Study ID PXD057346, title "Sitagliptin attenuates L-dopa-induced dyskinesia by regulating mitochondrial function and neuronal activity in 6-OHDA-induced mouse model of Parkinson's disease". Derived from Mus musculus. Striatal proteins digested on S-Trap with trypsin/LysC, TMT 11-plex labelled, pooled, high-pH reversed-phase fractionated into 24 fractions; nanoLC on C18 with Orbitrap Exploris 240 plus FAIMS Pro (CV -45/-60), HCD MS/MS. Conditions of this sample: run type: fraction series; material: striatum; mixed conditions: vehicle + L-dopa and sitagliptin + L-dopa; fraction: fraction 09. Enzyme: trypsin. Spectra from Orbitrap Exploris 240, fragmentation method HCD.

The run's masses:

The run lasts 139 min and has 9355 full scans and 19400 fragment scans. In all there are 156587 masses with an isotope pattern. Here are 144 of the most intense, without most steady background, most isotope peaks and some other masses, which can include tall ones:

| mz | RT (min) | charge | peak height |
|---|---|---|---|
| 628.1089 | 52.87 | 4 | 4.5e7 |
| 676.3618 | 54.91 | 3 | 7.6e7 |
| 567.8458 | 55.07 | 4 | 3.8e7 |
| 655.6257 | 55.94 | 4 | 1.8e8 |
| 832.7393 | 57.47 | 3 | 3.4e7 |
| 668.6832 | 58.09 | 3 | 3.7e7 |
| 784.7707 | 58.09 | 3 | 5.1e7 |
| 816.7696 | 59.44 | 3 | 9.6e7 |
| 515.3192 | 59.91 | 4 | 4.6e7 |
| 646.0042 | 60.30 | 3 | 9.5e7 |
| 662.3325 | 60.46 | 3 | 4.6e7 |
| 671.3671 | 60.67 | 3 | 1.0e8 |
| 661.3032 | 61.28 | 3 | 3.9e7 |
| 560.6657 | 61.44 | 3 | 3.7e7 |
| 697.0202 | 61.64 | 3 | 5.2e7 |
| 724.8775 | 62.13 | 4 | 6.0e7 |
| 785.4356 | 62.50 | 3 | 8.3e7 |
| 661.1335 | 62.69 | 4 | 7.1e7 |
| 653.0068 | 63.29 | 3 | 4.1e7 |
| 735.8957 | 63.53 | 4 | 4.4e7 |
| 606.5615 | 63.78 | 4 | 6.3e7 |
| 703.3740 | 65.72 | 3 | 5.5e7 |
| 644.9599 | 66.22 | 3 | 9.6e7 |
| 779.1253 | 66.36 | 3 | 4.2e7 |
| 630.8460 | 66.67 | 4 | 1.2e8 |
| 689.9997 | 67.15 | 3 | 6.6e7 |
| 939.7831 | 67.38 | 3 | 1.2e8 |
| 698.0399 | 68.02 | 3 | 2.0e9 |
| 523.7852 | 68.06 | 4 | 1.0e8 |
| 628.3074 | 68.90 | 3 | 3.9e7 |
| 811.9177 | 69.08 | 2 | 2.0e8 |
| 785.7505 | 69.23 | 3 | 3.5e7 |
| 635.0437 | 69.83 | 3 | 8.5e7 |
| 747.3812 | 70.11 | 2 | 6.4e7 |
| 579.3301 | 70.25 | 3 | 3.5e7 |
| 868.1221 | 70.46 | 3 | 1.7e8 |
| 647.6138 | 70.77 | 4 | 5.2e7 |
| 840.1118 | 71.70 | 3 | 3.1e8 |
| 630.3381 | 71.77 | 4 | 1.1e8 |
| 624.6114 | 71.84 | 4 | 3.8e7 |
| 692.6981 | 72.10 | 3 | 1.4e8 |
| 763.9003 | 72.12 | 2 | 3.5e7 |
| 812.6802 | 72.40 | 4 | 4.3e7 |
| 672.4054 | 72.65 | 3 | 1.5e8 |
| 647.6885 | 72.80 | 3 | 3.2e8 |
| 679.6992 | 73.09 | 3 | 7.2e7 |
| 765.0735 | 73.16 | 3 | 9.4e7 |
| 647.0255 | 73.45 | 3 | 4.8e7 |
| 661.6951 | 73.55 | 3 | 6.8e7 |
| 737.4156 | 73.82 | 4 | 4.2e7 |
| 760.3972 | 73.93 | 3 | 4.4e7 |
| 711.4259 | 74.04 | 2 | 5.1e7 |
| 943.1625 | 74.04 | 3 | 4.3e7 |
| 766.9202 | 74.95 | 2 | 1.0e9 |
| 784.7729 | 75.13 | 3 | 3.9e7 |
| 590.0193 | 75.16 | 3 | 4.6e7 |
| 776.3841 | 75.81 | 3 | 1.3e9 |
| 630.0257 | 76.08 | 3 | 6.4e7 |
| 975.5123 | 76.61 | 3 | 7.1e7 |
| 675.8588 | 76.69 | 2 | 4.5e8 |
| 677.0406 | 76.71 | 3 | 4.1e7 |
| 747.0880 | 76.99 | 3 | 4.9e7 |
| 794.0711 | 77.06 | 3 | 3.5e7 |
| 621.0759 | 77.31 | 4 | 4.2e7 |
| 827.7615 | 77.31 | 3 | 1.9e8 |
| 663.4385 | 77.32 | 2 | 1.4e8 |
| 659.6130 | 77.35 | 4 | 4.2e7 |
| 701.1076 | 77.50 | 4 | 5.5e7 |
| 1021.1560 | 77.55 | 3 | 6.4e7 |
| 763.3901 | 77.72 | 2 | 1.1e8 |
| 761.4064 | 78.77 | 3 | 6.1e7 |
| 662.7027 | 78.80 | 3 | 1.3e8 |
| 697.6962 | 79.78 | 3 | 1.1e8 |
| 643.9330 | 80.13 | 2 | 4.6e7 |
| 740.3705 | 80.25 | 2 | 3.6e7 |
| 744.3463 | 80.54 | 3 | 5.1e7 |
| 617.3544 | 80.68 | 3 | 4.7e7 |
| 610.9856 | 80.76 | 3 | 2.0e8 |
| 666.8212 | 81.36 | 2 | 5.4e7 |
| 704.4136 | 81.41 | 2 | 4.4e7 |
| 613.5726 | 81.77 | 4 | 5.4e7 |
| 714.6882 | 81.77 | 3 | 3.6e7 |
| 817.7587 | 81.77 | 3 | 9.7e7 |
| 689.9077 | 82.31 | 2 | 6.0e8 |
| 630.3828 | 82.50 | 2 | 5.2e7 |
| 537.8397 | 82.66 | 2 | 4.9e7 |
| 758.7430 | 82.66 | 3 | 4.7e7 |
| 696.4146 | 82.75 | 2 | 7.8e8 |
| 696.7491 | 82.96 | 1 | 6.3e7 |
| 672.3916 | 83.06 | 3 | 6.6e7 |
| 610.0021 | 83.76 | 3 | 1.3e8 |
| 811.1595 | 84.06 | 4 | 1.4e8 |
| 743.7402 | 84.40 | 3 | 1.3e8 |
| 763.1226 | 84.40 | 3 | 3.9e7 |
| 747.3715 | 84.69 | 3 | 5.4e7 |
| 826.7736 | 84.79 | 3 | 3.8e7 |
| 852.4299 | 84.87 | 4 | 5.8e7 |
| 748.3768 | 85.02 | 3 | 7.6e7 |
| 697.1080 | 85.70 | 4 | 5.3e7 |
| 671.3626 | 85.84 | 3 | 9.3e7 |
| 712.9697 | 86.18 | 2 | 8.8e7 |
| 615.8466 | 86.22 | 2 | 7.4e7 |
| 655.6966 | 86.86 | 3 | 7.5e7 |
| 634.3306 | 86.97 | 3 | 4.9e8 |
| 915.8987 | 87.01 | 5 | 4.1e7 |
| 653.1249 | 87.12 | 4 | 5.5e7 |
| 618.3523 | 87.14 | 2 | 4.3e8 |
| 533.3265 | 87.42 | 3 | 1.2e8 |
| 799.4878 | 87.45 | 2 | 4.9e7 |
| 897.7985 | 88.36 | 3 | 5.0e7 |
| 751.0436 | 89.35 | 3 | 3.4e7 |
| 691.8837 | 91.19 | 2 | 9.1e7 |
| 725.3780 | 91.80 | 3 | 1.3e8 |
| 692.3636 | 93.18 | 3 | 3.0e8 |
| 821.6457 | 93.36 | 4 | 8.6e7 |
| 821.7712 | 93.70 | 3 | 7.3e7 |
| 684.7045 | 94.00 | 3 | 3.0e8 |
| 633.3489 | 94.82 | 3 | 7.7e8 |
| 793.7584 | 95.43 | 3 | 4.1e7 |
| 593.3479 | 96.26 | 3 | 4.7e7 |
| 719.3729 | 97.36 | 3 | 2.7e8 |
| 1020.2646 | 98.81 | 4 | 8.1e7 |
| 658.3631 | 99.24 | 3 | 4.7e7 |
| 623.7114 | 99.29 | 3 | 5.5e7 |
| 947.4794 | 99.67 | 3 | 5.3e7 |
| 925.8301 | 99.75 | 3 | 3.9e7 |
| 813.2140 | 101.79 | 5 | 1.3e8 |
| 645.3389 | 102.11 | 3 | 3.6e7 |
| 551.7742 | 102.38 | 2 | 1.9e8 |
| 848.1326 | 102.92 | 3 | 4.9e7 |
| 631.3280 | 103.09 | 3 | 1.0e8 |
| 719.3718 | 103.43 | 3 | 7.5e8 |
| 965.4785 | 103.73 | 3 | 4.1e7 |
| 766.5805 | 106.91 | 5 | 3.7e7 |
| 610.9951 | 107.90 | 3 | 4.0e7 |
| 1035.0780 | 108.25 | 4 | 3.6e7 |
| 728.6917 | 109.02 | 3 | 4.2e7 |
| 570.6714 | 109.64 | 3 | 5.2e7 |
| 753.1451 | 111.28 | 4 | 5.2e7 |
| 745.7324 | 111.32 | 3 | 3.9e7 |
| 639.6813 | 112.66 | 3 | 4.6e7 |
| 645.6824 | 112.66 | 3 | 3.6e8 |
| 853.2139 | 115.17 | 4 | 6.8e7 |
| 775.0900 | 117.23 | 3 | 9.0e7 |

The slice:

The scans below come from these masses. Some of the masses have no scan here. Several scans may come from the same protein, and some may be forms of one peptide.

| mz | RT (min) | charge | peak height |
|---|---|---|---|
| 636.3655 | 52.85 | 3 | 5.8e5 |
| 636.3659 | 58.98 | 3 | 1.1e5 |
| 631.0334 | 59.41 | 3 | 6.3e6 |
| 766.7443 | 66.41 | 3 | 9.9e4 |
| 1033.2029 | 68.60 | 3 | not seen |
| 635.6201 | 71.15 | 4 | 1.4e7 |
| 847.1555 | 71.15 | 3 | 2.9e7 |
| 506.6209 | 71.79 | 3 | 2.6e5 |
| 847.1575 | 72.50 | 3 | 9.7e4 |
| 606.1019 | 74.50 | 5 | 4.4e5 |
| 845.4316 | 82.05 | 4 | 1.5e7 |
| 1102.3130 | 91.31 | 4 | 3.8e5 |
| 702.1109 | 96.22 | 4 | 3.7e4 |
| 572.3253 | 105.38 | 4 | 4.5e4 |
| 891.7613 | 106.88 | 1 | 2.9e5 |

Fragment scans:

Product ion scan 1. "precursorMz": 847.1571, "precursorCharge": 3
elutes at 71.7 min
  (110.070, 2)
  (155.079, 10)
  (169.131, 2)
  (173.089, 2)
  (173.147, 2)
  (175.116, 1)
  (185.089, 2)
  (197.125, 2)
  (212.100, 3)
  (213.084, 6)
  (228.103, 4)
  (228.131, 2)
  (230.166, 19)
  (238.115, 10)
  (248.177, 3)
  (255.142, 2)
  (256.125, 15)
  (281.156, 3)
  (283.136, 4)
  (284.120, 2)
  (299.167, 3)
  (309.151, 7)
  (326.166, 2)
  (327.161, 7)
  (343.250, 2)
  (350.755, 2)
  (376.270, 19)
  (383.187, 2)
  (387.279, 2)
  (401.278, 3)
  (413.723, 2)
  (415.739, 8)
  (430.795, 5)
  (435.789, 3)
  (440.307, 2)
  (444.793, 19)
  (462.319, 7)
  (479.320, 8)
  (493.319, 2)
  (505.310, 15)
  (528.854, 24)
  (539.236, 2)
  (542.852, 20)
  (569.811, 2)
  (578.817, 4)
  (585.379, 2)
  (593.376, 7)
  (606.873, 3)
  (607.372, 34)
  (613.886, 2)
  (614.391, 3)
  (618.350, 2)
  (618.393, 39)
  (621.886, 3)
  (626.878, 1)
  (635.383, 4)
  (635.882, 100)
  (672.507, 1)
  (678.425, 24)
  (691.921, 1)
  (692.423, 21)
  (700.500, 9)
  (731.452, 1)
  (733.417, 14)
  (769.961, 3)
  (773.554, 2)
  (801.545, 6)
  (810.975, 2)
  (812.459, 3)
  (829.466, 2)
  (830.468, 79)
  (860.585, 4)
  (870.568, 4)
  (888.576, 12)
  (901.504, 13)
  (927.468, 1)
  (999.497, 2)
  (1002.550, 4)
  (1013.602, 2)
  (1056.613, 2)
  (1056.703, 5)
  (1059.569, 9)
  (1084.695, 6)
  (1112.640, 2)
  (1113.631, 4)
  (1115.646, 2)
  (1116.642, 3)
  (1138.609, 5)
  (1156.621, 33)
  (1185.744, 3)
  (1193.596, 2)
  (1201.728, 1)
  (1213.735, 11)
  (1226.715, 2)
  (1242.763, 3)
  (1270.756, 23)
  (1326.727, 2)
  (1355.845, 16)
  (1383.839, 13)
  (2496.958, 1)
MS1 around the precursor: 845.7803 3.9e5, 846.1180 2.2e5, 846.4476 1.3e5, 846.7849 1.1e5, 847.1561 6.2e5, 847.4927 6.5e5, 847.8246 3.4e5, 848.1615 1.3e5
Candidates:
1) [TMT6plex]-LK[TMT6plex]TSPVEGLPGTAPDLEK[TMT6plex], probability 99%
Source protein: Plasma membrane calcium-transporting ATPase 2 (Atp2b2, Q9R0K7)
Annotated peaks: 155.079 -> PG internal, 169.131 -> PV-CO internal, 173.089 -> TA internal, 185.089 -> SP internal, 197.125 -> PV internal, 213.084 -> PD internal, 230.166 -> tag ion, 238.115 -> PGT-H2O internal, 256.125 -> PGT internal, 284.120 -> APD internal, 326.166 -> PVE internal, 327.161 -> PGTA internal, 343.250 -> b1, 350.755 -> b2²⁺, 376.270 -> y1, 383.187 -> PVEG internal, 401.278 -> b3²⁺, 415.739 -> y5²⁺, 435.789 -> b4-H2O²⁺, 444.793 -> b4²⁺, 493.319 -> b5²⁺, 505.310 -> y2, 539.236 -> PGTAPD internal, 542.852 -> b6²⁺, 569.811 -> y9-H2O²⁺, 578.817 -> y9²⁺, 607.372 -> b7²⁺, 618.393 -> y3, 626.878 -> b8-H2O²⁺, 635.882 -> b8²⁺, 672.507 -> a2, 692.423 -> b9²⁺, 700.500 -> b2, 733.417 -> y4, 773.554 -> a3, 801.545 -> b3, 810.975 -> b12-H2O²⁺, 812.459 -> y5-H2O, 830.468 -> y5, 860.585 -> a4, 870.568 -> b4-H2O, 888.576 -> b4, 901.504 -> y6, 1002.550 -> y7, 1056.703 -> a6, 1059.569 -> y8, 1084.695 -> b6, 1138.609 -> y9-H2O, 1156.621 -> y9, 1185.744 -> a7, 1213.735 -> b7, 1242.763 -> a8, 1270.756 -> b8, 1326.727 -> y11, 1355.845 -> a9, 1383.839 -> b9

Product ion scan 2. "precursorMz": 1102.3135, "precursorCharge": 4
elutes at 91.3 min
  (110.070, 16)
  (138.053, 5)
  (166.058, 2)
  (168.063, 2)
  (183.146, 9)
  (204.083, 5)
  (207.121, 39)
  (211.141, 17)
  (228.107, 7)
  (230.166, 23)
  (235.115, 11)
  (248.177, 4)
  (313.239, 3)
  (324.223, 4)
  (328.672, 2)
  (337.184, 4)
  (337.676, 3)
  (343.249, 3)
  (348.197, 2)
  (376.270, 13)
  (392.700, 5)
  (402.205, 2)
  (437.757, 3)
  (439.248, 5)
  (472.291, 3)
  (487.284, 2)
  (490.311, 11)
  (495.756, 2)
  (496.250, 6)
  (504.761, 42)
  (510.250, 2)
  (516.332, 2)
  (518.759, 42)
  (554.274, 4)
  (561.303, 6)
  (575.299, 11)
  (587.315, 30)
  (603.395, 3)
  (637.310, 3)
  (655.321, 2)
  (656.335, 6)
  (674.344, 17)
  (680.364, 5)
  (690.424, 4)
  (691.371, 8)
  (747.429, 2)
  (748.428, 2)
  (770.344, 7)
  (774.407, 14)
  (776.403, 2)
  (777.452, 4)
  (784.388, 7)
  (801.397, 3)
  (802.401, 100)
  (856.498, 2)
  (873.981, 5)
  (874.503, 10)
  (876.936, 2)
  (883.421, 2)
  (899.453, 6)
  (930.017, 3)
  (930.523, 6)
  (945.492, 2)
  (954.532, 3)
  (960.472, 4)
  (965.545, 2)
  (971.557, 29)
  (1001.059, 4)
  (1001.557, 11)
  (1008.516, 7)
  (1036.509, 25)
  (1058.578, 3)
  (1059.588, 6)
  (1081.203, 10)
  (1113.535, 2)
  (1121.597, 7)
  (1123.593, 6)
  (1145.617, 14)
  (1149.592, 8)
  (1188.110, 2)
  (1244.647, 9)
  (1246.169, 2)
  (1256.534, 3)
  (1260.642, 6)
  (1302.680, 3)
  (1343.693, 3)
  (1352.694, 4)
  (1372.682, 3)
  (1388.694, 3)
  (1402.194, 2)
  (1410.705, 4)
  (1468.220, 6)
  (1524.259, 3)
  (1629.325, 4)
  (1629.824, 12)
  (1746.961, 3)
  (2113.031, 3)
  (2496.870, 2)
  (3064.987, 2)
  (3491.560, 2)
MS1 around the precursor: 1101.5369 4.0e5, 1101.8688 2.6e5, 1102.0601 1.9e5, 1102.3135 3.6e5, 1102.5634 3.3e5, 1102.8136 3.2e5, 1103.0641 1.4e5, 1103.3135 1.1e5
Candidates:
1) [TMT6plex]-IEDSQPHIPLIDDTDLEEDAALK[TMT6plex]QN[Deamidated]SSPPSSLNK[TMT6plex] picked at isotope +1, probability 45%
2) [TMT6plex]-IEDSQPHIPLIDDTDLEEDAALK[TMT6plex]Q[Deamidated]N[Deamidated]SSPPSSLNK[TMT6plex], probability 20%
Source protein: Plasma membrane calcium-transporting ATPase 2 (Atp2b2, Q9R0K7), if the peptide is right
Annotated peaks under the best match: 110.070 -> imm(H), 183.146 -> IP-CO internal, 207.121 -> PH-CO internal, 211.141 -> IP internal, 230.166 -> tag ion, 235.115 -> PH internal, 324.223 -> IPL internal, 343.249 -> b1, 348.197 -> PHI internal, 376.270 -> y1, 437.757 -> y6²⁺, 439.248 -> PLID internal, 472.291 -> b2, 490.311 -> y2, 510.250 -> b7-NH3²⁺, 518.759 -> b7²⁺, 554.274 -> PLIDD internal, 575.299 -> b8²⁺, 587.315 -> b3, 603.395 -> y3, 655.321 -> PLIDDT internal, 656.335 -> b4-H2O, 674.344 -> b4, 680.364 -> b10²⁺, 690.424 -> y4, 774.407 -> a5, 777.452 -> y5, 784.388 -> b5-H2O, 802.401 -> b5, 856.498 -> y6-H2O, 874.503 -> y6, 899.453 -> b6, 930.017 -> y13²⁺, 930.523 -> y13²⁺ iso1, 954.532 -> y7-NH3, 965.545 -> y14²⁺, 971.557 -> y7, 1001.059 -> y15²⁺, 1001.557 -> y15²⁺ iso1, 1008.516 -> a7, 1036.509 -> b7, 1058.578 -> y16²⁺, 1121.597 -> a8, 1145.617 -> y9, 1149.592 -> b8, 1260.642 -> y10, 1388.694 -> y11

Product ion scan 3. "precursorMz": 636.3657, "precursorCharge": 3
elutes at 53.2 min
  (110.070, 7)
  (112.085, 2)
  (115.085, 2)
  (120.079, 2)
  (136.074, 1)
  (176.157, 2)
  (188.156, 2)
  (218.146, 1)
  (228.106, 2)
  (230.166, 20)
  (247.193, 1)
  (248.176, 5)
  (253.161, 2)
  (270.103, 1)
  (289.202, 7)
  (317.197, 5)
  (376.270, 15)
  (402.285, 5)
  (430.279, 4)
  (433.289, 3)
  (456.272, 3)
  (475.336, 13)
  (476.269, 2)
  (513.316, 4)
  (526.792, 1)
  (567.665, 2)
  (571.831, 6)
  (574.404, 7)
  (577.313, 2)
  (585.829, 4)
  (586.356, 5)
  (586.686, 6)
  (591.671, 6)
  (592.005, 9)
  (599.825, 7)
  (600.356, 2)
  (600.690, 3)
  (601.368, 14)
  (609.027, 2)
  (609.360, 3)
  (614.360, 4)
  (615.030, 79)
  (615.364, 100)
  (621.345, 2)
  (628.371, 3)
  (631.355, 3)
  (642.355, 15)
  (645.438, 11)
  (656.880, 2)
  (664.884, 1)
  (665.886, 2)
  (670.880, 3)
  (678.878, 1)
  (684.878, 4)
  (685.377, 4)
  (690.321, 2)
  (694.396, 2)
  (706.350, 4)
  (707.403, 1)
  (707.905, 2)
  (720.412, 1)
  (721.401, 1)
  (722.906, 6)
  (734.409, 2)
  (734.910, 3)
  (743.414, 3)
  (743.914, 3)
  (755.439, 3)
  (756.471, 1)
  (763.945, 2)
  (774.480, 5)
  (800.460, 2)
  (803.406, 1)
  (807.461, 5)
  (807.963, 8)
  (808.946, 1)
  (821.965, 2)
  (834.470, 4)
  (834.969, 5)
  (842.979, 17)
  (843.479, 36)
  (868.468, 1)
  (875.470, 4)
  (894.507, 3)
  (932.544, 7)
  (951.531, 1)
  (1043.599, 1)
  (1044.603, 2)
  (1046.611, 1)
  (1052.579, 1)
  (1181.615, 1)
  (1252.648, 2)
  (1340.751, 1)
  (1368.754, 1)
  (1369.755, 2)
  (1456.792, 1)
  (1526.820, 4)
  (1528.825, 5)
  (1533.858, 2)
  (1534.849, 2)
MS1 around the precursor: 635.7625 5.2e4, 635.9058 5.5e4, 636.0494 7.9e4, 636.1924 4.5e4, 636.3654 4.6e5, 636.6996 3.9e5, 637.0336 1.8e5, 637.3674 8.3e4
Candidates:
1) [TMT6plex]-SLM[Oxidation]ELRGTEAVVK[TMT6plex], probability 99%
Source protein: Plasma membrane calcium-transporting ATPase 2 (Atp2b2, Q9R0K7)
Annotated peaks: 112.085 -> imm(R-NH3), 230.166 -> tag ion, 289.202 -> a1, 317.197 -> b1, 376.270 -> y1, 402.285 -> a2, 430.279 -> b2, 475.336 -> y2, 513.316 -> b3-CH4SO, 574.404 -> y3, 577.313 -> b3, 601.368 -> y9²⁺, 615.030 -> parent-CH4SO³⁺, 615.364 -> parent-CH4SO³⁺ iso1, 642.355 -> b4-CH4SO, 645.438 -> y4, 656.880 -> y10-H2O²⁺, 665.886 -> y10²⁺, 706.350 -> b4, 755.439 -> b5-CH4SO, 756.471 -> y5-H2O, 774.480 -> y5, 932.544 -> y7, 1368.754 -> b11-CH4SO, 1369.755 -> b11-CH4SO iso1

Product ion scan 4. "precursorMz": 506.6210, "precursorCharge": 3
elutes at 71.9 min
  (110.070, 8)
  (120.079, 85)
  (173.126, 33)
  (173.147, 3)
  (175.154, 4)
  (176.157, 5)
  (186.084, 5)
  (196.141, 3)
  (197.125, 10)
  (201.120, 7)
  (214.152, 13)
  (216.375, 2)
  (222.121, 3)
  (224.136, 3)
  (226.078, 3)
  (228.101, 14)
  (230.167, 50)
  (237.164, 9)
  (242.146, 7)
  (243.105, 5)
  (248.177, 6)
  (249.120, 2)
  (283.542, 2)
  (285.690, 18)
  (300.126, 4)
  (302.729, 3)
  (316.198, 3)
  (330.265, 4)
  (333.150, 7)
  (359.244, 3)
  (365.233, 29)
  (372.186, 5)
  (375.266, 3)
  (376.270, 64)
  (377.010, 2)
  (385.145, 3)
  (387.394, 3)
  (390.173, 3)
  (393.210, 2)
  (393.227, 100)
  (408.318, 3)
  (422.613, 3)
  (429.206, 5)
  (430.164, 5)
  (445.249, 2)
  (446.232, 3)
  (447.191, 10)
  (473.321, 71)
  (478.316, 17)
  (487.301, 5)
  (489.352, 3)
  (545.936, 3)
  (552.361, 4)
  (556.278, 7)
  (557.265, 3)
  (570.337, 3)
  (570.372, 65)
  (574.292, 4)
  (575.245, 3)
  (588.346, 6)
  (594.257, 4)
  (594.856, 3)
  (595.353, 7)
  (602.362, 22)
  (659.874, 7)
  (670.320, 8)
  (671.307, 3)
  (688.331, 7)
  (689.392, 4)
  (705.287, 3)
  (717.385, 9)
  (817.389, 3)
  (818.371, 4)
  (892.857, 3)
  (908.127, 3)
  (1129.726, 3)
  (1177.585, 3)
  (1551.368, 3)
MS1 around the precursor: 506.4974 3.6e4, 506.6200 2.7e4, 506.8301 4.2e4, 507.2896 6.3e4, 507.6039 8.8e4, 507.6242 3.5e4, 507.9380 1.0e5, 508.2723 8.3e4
Candidates:
1) QIFGQNFIPPK[TMT6plex], probability 99%
Source protein: Plasma membrane calcium-transporting ATPase 2 (Atp2b2, Q9R0K7)
Annotated peaks: 120.079 -> imm(F), 186.084 -> GQ internal, 214.152 -> a2, 224.136 -> b2-H2O, 230.167 -> tag ion, 237.164 -> y2²⁺, 242.146 -> b2, 243.105 -> QN internal, 285.690 -> y3²⁺, 300.126 -> GQN internal, 333.150 -> FGQ internal, 359.244 -> y1-NH3, 372.186 -> b3-NH3, 376.270 -> y1, 390.173 -> QNF internal, 429.206 -> b4-NH3, 446.232 -> b4, 447.191 -> FGQN internal, 473.321 -> y2, 552.361 -> y3-H2O, 556.278 -> b5-H2O, 557.265 -> b5-NH3, 570.372 -> y3, 574.292 -> b5, 670.320 -> b6-H2O, 671.307 -> b6-NH3, 688.331 -> b6, 817.389 -> b7-H2O, 818.371 -> b7-NH3

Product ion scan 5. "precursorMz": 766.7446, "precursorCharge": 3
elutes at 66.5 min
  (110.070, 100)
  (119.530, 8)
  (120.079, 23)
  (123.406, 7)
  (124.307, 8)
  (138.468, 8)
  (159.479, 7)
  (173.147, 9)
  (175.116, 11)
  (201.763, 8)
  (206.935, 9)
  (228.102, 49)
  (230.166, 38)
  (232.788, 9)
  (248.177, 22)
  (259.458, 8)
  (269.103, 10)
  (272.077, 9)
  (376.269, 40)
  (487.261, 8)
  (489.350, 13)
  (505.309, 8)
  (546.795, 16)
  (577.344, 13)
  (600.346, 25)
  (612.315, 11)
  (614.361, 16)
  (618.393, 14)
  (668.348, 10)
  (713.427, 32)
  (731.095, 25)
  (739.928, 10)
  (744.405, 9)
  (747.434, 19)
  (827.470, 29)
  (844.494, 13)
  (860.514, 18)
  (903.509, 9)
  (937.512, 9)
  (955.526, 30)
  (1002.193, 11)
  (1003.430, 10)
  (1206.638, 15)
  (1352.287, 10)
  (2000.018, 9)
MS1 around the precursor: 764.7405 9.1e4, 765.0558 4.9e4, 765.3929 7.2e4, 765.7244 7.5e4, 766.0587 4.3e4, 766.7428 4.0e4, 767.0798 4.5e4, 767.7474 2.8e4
Candidates:
1) [TMT6plex]-QELINQHMSQIEELK[TMT6plex], probability 99%
Source protein: A-kinase anchor protein 9 (Akap9, Q70FJ1)
Annotated peaks: 110.070 -> imm(H), 230.166 -> tag ion, 269.103 -> HM internal, 376.269 -> y1, 487.261 -> b2, 489.350 -> y2, 546.795 -> b7²⁺, 600.346 -> b3, 612.315 -> b8²⁺, 618.393 -> y3, 713.427 -> b4, 747.434 -> y4, 827.470 -> b5, 860.514 -> y5, 937.512 -> b6-H2O, 955.526 -> b6, 1206.638 -> y8

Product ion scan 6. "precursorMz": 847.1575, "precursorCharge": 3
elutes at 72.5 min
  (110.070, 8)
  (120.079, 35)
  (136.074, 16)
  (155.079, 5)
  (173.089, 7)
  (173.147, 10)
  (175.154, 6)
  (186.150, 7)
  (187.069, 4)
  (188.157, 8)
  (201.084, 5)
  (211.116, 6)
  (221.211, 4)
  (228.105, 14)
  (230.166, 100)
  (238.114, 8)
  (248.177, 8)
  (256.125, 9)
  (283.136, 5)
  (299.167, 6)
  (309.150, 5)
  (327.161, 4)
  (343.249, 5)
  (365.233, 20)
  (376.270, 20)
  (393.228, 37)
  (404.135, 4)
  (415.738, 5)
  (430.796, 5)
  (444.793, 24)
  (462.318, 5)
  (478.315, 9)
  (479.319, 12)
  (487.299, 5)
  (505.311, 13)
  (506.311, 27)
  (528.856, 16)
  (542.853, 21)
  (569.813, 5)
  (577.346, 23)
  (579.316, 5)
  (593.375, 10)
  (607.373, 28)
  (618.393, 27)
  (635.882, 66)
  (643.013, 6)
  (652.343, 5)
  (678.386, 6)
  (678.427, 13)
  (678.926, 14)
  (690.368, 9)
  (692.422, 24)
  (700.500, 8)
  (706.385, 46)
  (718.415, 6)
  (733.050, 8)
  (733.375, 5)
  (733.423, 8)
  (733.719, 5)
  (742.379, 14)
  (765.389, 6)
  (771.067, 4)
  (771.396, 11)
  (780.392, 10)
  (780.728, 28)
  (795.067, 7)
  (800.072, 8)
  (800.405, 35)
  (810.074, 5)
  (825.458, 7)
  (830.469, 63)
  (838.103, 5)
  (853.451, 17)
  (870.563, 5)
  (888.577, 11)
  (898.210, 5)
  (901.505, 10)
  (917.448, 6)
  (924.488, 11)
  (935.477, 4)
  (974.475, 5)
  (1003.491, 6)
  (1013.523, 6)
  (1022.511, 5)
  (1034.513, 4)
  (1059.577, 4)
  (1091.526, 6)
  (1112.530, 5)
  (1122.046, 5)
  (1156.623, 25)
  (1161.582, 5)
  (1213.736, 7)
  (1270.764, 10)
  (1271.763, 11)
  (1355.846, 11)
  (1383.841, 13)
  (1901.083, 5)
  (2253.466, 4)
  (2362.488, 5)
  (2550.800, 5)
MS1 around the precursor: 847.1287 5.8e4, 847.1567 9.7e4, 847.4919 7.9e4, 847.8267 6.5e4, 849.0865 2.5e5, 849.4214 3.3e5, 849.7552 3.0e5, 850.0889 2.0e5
The same precursor as scan 1. Shared peaks include that scan's y2, y3, y4, y5, y5²⁺, y6, y8 and y9.
Candidates:
1) [TMT6plex]-LK[TMT6plex]TSPVEGLPGTAPDLEK[TMT6plex], probability 99%
Source protein: Plasma membrane calcium-transporting ATPase 2 (Atp2b2, Q9R0K7)
Annotated peaks: 230.166 -> tag ion, 238.114 -> PGT-H2O internal, 256.125 -> PGT internal, 327.161 -> PGTA internal, 343.249 -> b1, 376.270 -> y1, 415.738 -> y5²⁺, 444.793 -> b4²⁺, 487.299 -> y2-H2O, 505.311 -> y2, 542.853 -> b6²⁺, 569.813 -> y9-H2O²⁺, 607.373 -> b7²⁺, 618.393 -> y3, 635.882 -> b8²⁺, 692.422 -> b9²⁺, 700.500 -> b2, 733.423 -> y4, 830.469 -> y5, 870.563 -> b4-H2O, 888.577 -> b4, 901.505 -> y6, 1059.577 -> y8, 1156.623 -> y9, 1213.736 -> b7, 1270.764 -> b8, 1271.763 -> b8 iso1, 1355.846 -> a9, 1383.841 -> b9

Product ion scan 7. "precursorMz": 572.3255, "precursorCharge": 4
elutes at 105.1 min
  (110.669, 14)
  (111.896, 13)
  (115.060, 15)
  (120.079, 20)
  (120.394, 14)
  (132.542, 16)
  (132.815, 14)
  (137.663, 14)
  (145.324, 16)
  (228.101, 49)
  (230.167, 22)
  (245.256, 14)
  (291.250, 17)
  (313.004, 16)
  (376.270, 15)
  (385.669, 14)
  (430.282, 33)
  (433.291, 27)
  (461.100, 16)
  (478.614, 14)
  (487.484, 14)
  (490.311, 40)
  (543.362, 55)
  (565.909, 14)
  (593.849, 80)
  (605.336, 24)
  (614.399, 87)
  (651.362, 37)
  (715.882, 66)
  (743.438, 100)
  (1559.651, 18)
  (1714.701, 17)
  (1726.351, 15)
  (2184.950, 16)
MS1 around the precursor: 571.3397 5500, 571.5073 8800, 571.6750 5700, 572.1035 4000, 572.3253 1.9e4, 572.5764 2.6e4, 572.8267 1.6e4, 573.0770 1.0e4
Candidates:
1) [TMT6plex]-SLLAEIEDLRAQIN[Deamidated]GGK[TMT6plex], probability 99%
Source protein: A-kinase anchor protein 9 (Akap9, Q70FJ1)
Annotated peaks: 230.167 -> tag ion, 376.270 -> y1, 430.282 -> b2, 433.291 -> y2, 490.311 -> y3, 543.362 -> b3, 593.849 -> y9²⁺, 605.336 -> y4, 614.399 -> b4, 651.362 -> y10²⁺, 715.882 -> y11²⁺, 743.438 -> b5

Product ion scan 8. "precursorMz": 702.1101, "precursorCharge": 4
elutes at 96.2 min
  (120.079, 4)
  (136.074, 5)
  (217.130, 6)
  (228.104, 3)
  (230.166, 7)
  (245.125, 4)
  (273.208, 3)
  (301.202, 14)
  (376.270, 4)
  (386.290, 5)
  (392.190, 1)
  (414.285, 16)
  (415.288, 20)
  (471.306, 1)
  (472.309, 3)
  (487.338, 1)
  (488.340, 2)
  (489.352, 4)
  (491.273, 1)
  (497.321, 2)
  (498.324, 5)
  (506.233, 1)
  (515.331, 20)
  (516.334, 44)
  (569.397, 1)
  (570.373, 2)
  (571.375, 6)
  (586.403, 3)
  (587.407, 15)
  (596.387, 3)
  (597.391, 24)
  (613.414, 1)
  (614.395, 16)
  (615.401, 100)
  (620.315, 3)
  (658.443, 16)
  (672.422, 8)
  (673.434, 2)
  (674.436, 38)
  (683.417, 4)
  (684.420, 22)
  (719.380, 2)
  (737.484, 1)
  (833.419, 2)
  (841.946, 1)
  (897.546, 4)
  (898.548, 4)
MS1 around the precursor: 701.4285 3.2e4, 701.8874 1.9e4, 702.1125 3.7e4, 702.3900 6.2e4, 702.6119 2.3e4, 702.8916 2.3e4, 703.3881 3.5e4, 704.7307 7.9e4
Candidates:
1) [TMT6plex]-NFEVNYQELQREYTC[Carbamidomethyl]LLK[TMT6plex], probability 80%
Source protein: A-kinase anchor protein 9 (Akap9, Q70FJ1), if the peptide is right
Annotated peaks: 120.079 -> imm(F), 136.074 -> imm(Y), 230.166 -> tag ion, 376.270 -> y1, 489.352 -> y2, 491.273 -> b2, 620.315 -> b3, 719.380 -> b4, 833.419 -> b5

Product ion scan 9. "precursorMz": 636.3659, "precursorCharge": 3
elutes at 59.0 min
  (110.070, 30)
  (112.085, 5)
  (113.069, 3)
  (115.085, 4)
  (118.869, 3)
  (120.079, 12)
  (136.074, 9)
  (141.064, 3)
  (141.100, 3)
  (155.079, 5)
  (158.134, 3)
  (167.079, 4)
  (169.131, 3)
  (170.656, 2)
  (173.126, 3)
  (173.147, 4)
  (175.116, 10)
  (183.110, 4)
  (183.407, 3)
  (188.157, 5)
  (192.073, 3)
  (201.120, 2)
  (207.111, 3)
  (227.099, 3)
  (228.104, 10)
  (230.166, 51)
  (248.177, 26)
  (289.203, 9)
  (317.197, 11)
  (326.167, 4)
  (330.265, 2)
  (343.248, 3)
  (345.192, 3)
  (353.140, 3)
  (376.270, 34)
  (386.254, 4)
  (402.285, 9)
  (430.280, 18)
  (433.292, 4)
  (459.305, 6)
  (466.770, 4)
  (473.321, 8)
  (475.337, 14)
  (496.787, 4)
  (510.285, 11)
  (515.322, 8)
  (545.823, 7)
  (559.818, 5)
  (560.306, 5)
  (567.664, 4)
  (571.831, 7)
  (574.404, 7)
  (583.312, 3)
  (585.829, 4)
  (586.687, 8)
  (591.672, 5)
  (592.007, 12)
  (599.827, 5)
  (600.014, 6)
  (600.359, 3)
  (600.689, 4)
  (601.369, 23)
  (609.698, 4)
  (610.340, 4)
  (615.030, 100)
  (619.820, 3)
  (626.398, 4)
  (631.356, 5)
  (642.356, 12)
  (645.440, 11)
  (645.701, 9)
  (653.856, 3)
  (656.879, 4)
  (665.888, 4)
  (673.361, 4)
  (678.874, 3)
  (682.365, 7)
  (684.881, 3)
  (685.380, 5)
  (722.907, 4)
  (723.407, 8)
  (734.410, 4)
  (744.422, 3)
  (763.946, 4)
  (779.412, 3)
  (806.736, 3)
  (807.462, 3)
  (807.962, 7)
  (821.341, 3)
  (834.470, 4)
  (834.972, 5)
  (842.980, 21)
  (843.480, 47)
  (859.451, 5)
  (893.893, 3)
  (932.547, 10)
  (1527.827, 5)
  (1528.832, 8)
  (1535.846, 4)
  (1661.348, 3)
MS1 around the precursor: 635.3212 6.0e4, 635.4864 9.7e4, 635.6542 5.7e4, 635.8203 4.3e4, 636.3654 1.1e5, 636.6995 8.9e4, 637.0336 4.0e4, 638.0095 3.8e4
The same precursor as scan 3, but 6 min later. The peaks in common include that scan's b2, y1, y2, y3, y4, y7, y9²⁺ and y10²⁺.
Candidates:
1) [TMT6plex]-SLM[Oxidation]ELRGTEAVVK[TMT6plex], probability 99%
Source protein: Plasma membrane calcium-transporting ATPase 2 (Atp2b2, Q9R0K7)
Annotated peaks: 112.085 -> imm(R-NH3), 230.166 -> tag ion, 289.203 -> a1, 317.197 -> b1, 376.270 -> y1, 402.285 -> a2, 430.280 -> b2, 475.337 -> y2, 574.404 -> y3, 601.369 -> y9²⁺, 615.030 -> parent-CH4SO³⁺, 642.356 -> b4-CH4SO, 645.440 -> y4, 656.879 -> y10-H2O²⁺, 665.888 -> y10²⁺, 932.547 -> y7

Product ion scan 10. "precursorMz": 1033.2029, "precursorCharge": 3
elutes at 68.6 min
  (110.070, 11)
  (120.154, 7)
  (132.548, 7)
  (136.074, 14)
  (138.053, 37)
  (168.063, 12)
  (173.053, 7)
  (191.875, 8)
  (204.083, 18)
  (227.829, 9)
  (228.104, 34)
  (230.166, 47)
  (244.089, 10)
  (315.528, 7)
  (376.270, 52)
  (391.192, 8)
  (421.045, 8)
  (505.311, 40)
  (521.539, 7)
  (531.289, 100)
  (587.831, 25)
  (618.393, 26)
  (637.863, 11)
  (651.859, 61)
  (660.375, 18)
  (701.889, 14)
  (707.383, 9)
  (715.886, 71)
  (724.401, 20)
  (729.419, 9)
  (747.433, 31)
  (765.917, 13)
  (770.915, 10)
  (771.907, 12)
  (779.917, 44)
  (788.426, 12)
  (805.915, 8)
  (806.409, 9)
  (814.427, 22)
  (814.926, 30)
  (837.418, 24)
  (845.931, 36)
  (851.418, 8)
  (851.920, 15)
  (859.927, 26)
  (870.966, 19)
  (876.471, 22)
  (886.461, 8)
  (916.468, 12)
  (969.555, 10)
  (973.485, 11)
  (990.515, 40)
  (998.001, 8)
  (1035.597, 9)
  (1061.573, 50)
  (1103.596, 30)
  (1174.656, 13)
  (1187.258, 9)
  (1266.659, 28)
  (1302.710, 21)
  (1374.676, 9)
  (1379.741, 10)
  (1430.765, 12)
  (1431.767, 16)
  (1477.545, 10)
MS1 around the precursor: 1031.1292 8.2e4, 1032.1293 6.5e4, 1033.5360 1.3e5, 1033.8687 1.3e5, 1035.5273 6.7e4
Candidates:
1) [TMT6plex]-K[TMT6plex]ETEDLQQQC[Carbamidomethyl]LYLNEEIEK[TMT6plex], probability 99%
Source protein: A-kinase anchor protein 9 (Akap9, Q70FJ1)
Annotated peaks: 136.074 -> imm(Y), 230.166 -> tag ion, 244.089 -> NE internal, 376.270 -> y1, 391.192 -> YLN internal, 505.311 -> y2, 531.289 -> b5²⁺, 587.831 -> b6²⁺, 618.393 -> y3, 651.859 -> b7²⁺, 715.886 -> b8²⁺, 729.419 -> y4-H2O, 747.433 -> y4, 770.915 -> b9-H2O²⁺, 779.917 -> b9²⁺, 851.418 -> b10-NH3²⁺, 851.920 -> b10-NH3²⁺ iso1, 859.927 -> b10²⁺, 876.471 -> y5, 916.468 -> b11²⁺, 973.485 -> y6-NH3, 990.515 -> y6, 998.001 -> b12²⁺, 1061.573 -> b5, 1103.596 -> y7, 1174.656 -> b6, 1266.659 -> y8, 1302.710 -> b7, 1379.741 -> y9, 1430.765 -> b8, 1431.767 -> b8 iso1

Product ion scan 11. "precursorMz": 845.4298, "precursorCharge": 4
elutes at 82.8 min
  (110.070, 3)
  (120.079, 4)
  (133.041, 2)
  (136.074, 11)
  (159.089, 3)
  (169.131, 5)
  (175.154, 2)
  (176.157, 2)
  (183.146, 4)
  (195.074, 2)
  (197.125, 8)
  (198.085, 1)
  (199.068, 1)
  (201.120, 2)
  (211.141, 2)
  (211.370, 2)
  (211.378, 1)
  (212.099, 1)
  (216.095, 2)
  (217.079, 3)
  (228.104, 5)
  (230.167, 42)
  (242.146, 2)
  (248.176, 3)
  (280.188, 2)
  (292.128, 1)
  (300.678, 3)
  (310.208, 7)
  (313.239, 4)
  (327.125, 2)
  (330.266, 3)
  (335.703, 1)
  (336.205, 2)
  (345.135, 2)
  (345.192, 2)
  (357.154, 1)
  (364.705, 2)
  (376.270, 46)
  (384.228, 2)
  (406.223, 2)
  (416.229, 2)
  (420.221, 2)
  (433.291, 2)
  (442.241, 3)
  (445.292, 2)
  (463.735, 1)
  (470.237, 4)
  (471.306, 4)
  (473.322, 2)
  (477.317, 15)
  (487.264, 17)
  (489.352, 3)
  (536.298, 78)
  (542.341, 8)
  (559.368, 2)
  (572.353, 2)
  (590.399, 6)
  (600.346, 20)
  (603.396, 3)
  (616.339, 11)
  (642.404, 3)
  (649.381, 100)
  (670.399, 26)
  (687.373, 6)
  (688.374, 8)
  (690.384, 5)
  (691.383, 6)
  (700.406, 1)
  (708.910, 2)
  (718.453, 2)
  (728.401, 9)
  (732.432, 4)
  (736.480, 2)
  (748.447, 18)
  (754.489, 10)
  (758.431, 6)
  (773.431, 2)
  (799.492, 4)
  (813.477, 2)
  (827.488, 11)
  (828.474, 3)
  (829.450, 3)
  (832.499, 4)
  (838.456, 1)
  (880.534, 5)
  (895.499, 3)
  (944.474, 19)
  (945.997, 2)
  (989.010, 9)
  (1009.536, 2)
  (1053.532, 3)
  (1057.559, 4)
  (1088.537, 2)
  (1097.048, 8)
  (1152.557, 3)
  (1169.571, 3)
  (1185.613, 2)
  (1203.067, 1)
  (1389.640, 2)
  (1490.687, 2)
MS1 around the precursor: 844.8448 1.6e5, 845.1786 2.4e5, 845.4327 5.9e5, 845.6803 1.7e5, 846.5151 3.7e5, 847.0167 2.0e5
Candidates:
1) [TMT6plex]-DAAIQTDLQSESSQEEVRDTINQLTK[TMT6plex] picked at isotope +1, probability 99%
Source protein: A-kinase anchor protein 9 (Akap9, Q70FJ1)
Annotated peaks: 230.167 -> tag ion, 327.125 -> QTD-H2O internal, 345.135 -> QTD internal, 345.192 -> b1, 376.270 -> y1, 416.229 -> b2, 477.317 -> y2, 487.264 -> b3, 572.353 -> a4, 590.399 -> y3, 600.346 -> b4, 700.406 -> a5, 708.910 -> y10²⁺, 718.453 -> y4, 728.401 -> b5, 773.431 -> y11²⁺, 829.450 -> b6, 832.499 -> y5, 944.474 -> b7, 989.010 -> y15²⁺, 1053.532 -> y16²⁺, 1057.559 -> b8, 1088.537 -> y17-NH3²⁺, 1097.048 -> y17²⁺, 1152.557 -> y18-NH3²⁺, 1185.613 -> b9

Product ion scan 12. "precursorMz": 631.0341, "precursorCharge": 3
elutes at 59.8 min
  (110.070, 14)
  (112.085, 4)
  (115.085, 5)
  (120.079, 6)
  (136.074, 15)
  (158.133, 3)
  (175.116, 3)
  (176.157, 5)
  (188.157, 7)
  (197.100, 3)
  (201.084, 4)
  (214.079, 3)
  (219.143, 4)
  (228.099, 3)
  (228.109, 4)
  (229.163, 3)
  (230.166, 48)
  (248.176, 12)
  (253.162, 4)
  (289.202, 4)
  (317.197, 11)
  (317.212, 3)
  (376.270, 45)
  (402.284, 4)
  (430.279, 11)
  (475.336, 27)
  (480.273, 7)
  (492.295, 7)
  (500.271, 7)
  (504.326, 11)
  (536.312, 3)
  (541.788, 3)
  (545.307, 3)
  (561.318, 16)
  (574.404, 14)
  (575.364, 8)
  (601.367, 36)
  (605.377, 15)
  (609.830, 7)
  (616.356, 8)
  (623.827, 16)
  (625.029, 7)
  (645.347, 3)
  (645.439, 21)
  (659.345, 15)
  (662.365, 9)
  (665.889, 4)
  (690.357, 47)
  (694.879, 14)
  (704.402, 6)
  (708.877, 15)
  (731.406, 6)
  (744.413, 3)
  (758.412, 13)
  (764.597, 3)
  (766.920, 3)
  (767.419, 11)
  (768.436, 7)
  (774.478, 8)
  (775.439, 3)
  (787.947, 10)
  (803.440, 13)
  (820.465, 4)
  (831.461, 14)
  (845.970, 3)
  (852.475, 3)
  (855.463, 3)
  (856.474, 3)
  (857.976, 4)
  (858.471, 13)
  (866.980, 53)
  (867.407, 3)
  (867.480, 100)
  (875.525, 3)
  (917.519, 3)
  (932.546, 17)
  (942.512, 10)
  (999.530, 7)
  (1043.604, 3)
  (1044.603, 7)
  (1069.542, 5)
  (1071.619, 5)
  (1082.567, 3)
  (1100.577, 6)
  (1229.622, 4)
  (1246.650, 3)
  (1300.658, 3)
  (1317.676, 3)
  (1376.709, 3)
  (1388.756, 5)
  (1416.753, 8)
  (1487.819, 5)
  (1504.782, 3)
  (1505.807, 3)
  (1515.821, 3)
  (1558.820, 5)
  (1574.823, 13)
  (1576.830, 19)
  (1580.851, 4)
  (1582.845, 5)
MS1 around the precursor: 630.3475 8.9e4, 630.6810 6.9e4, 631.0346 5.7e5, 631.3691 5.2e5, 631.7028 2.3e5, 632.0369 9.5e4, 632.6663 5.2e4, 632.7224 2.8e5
Relative to scan 3, the neutral mass is about 15.99 Da lighter. Shared peaks include that scan's y1, y2, y3, y4, y5, y7, y9²⁺ and y10²⁺. Shifted by that mass: scan 3's b3 to 561.318, b4 to 690.357.
Candidates:
1) [TMT6plex]-SLMELRGTEAVVK[TMT6plex], probability 99%
Source protein: Plasma membrane calcium-transporting ATPase 2 (Atp2b2, Q9R0K7)
Annotated peaks: 112.085 -> imm(R-NH3), 201.084 -> EA internal, 230.166 -> tag ion, 289.202 -> a1, 317.197 -> b1, 376.270 -> y1, 402.284 -> a2, 430.279 -> b2, 475.336 -> y2, 480.273 -> b6²⁺, 500.271 -> b7-NH3²⁺, 536.312 -> y8-NH3²⁺, 561.318 -> b3, 574.404 -> y3, 601.367 -> y9²⁺, 623.827 -> b9²⁺, 625.029 -> parent-H2O³⁺, 645.439 -> y4, 659.345 -> b10²⁺, 662.365 -> a4, 665.889 -> y10²⁺, 690.357 -> b4, 708.877 -> b11²⁺, 731.406 -> y11²⁺, 758.412 -> b12²⁺, 774.478 -> y5, 787.947 -> y12²⁺, 803.440 -> b5, 875.525 -> y6, 932.546 -> y7, 942.512 -> b6-NH3, 999.530 -> b7-NH3, 1071.619 -> y8-NH3, 1100.577 -> b8-NH3, 1229.622 -> b9-NH3, 1246.650 -> b9, 1300.658 -> b10-NH3, 1317.676 -> b10, 1388.756 -> a11, 1416.753 -> b11, 1487.819 -> a12, 1515.821 -> b12

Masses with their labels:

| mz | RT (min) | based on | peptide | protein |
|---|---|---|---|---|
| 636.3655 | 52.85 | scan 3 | [TMT6plex]-SLM[Oxidation]ELRGTEAVVK[TMT6plex] | Atp2b2 |
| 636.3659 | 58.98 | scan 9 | [TMT6plex]-SLM[Oxidation]ELRGTEAVVK[TMT6plex] | Atp2b2 |
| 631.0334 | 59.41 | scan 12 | [TMT6plex]-SLMELRGTEAVVK[TMT6plex] | Atp2b2 |
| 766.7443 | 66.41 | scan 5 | [TMT6plex]-QELINQHMSQIEELK[TMT6plex] | Akap9 |
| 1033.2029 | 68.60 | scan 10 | [TMT6plex]-K[TMT6plex]ETEDLQQQC[Carbamidomethyl]LYLNEEIEK[TMT6plex] | Akap9 |
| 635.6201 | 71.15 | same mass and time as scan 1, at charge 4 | [TMT6plex]-LK[TMT6plex]TSPVEGLPGTAPDLEK[TMT6plex] | Atp2b2 |
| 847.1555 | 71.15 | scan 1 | [TMT6plex]-LK[TMT6plex]TSPVEGLPGTAPDLEK[TMT6plex] | Atp2b2 |
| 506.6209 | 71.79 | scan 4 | QIFGQNFIPPK[TMT6plex] | Atp2b2 |
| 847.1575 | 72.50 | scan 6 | [TMT6plex]-LK[TMT6plex]TSPVEGLPGTAPDLEK[TMT6plex] | Atp2b2 |
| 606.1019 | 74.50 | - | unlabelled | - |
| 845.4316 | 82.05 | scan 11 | [TMT6plex]-DAAIQTDLQSESSQEEVRDTINQLTK[TMT6plex] picked at isotope +1 | Akap9 |
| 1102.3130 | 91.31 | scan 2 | [TMT6plex]-IEDSQPHIPLIDDTDLEEDAALK[TMT6plex]QN[Deamidated]SSPPSSLNK[TMT6plex] picked at isotope +1 (only a guess) | Atp2b2, if the peptide is right |
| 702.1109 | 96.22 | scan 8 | [TMT6plex]-NFEVNYQELQREYTC[Carbamidomethyl]LLK[TMT6plex] (uncertain) | Akap9, if the peptide is right |
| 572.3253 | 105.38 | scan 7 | [TMT6plex]-SLLAEIEDLRAQIN[Deamidated]GGK[TMT6plex] | Akap9 |
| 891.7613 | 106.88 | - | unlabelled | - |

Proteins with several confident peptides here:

- Scans 1, 3, 4, 6, 9 and 12: 3 peptides of Plasma membrane calcium-transporting ATPase 2 (Atp2b2, Q9R0K7). These scans cover residues 33-45, 60-77 and 80-90 of its 1198 residues. Scan 2 may belong here too.
- Scans 5, 7, 10 and 11: 4 peptides of A-kinase anchor protein 9 (Akap9, Q70FJ1). These scans cover residues 429-443, 806-824, 2705-2730 and 2982-2998 of its 3797 residues. Scan 8 may belong here too.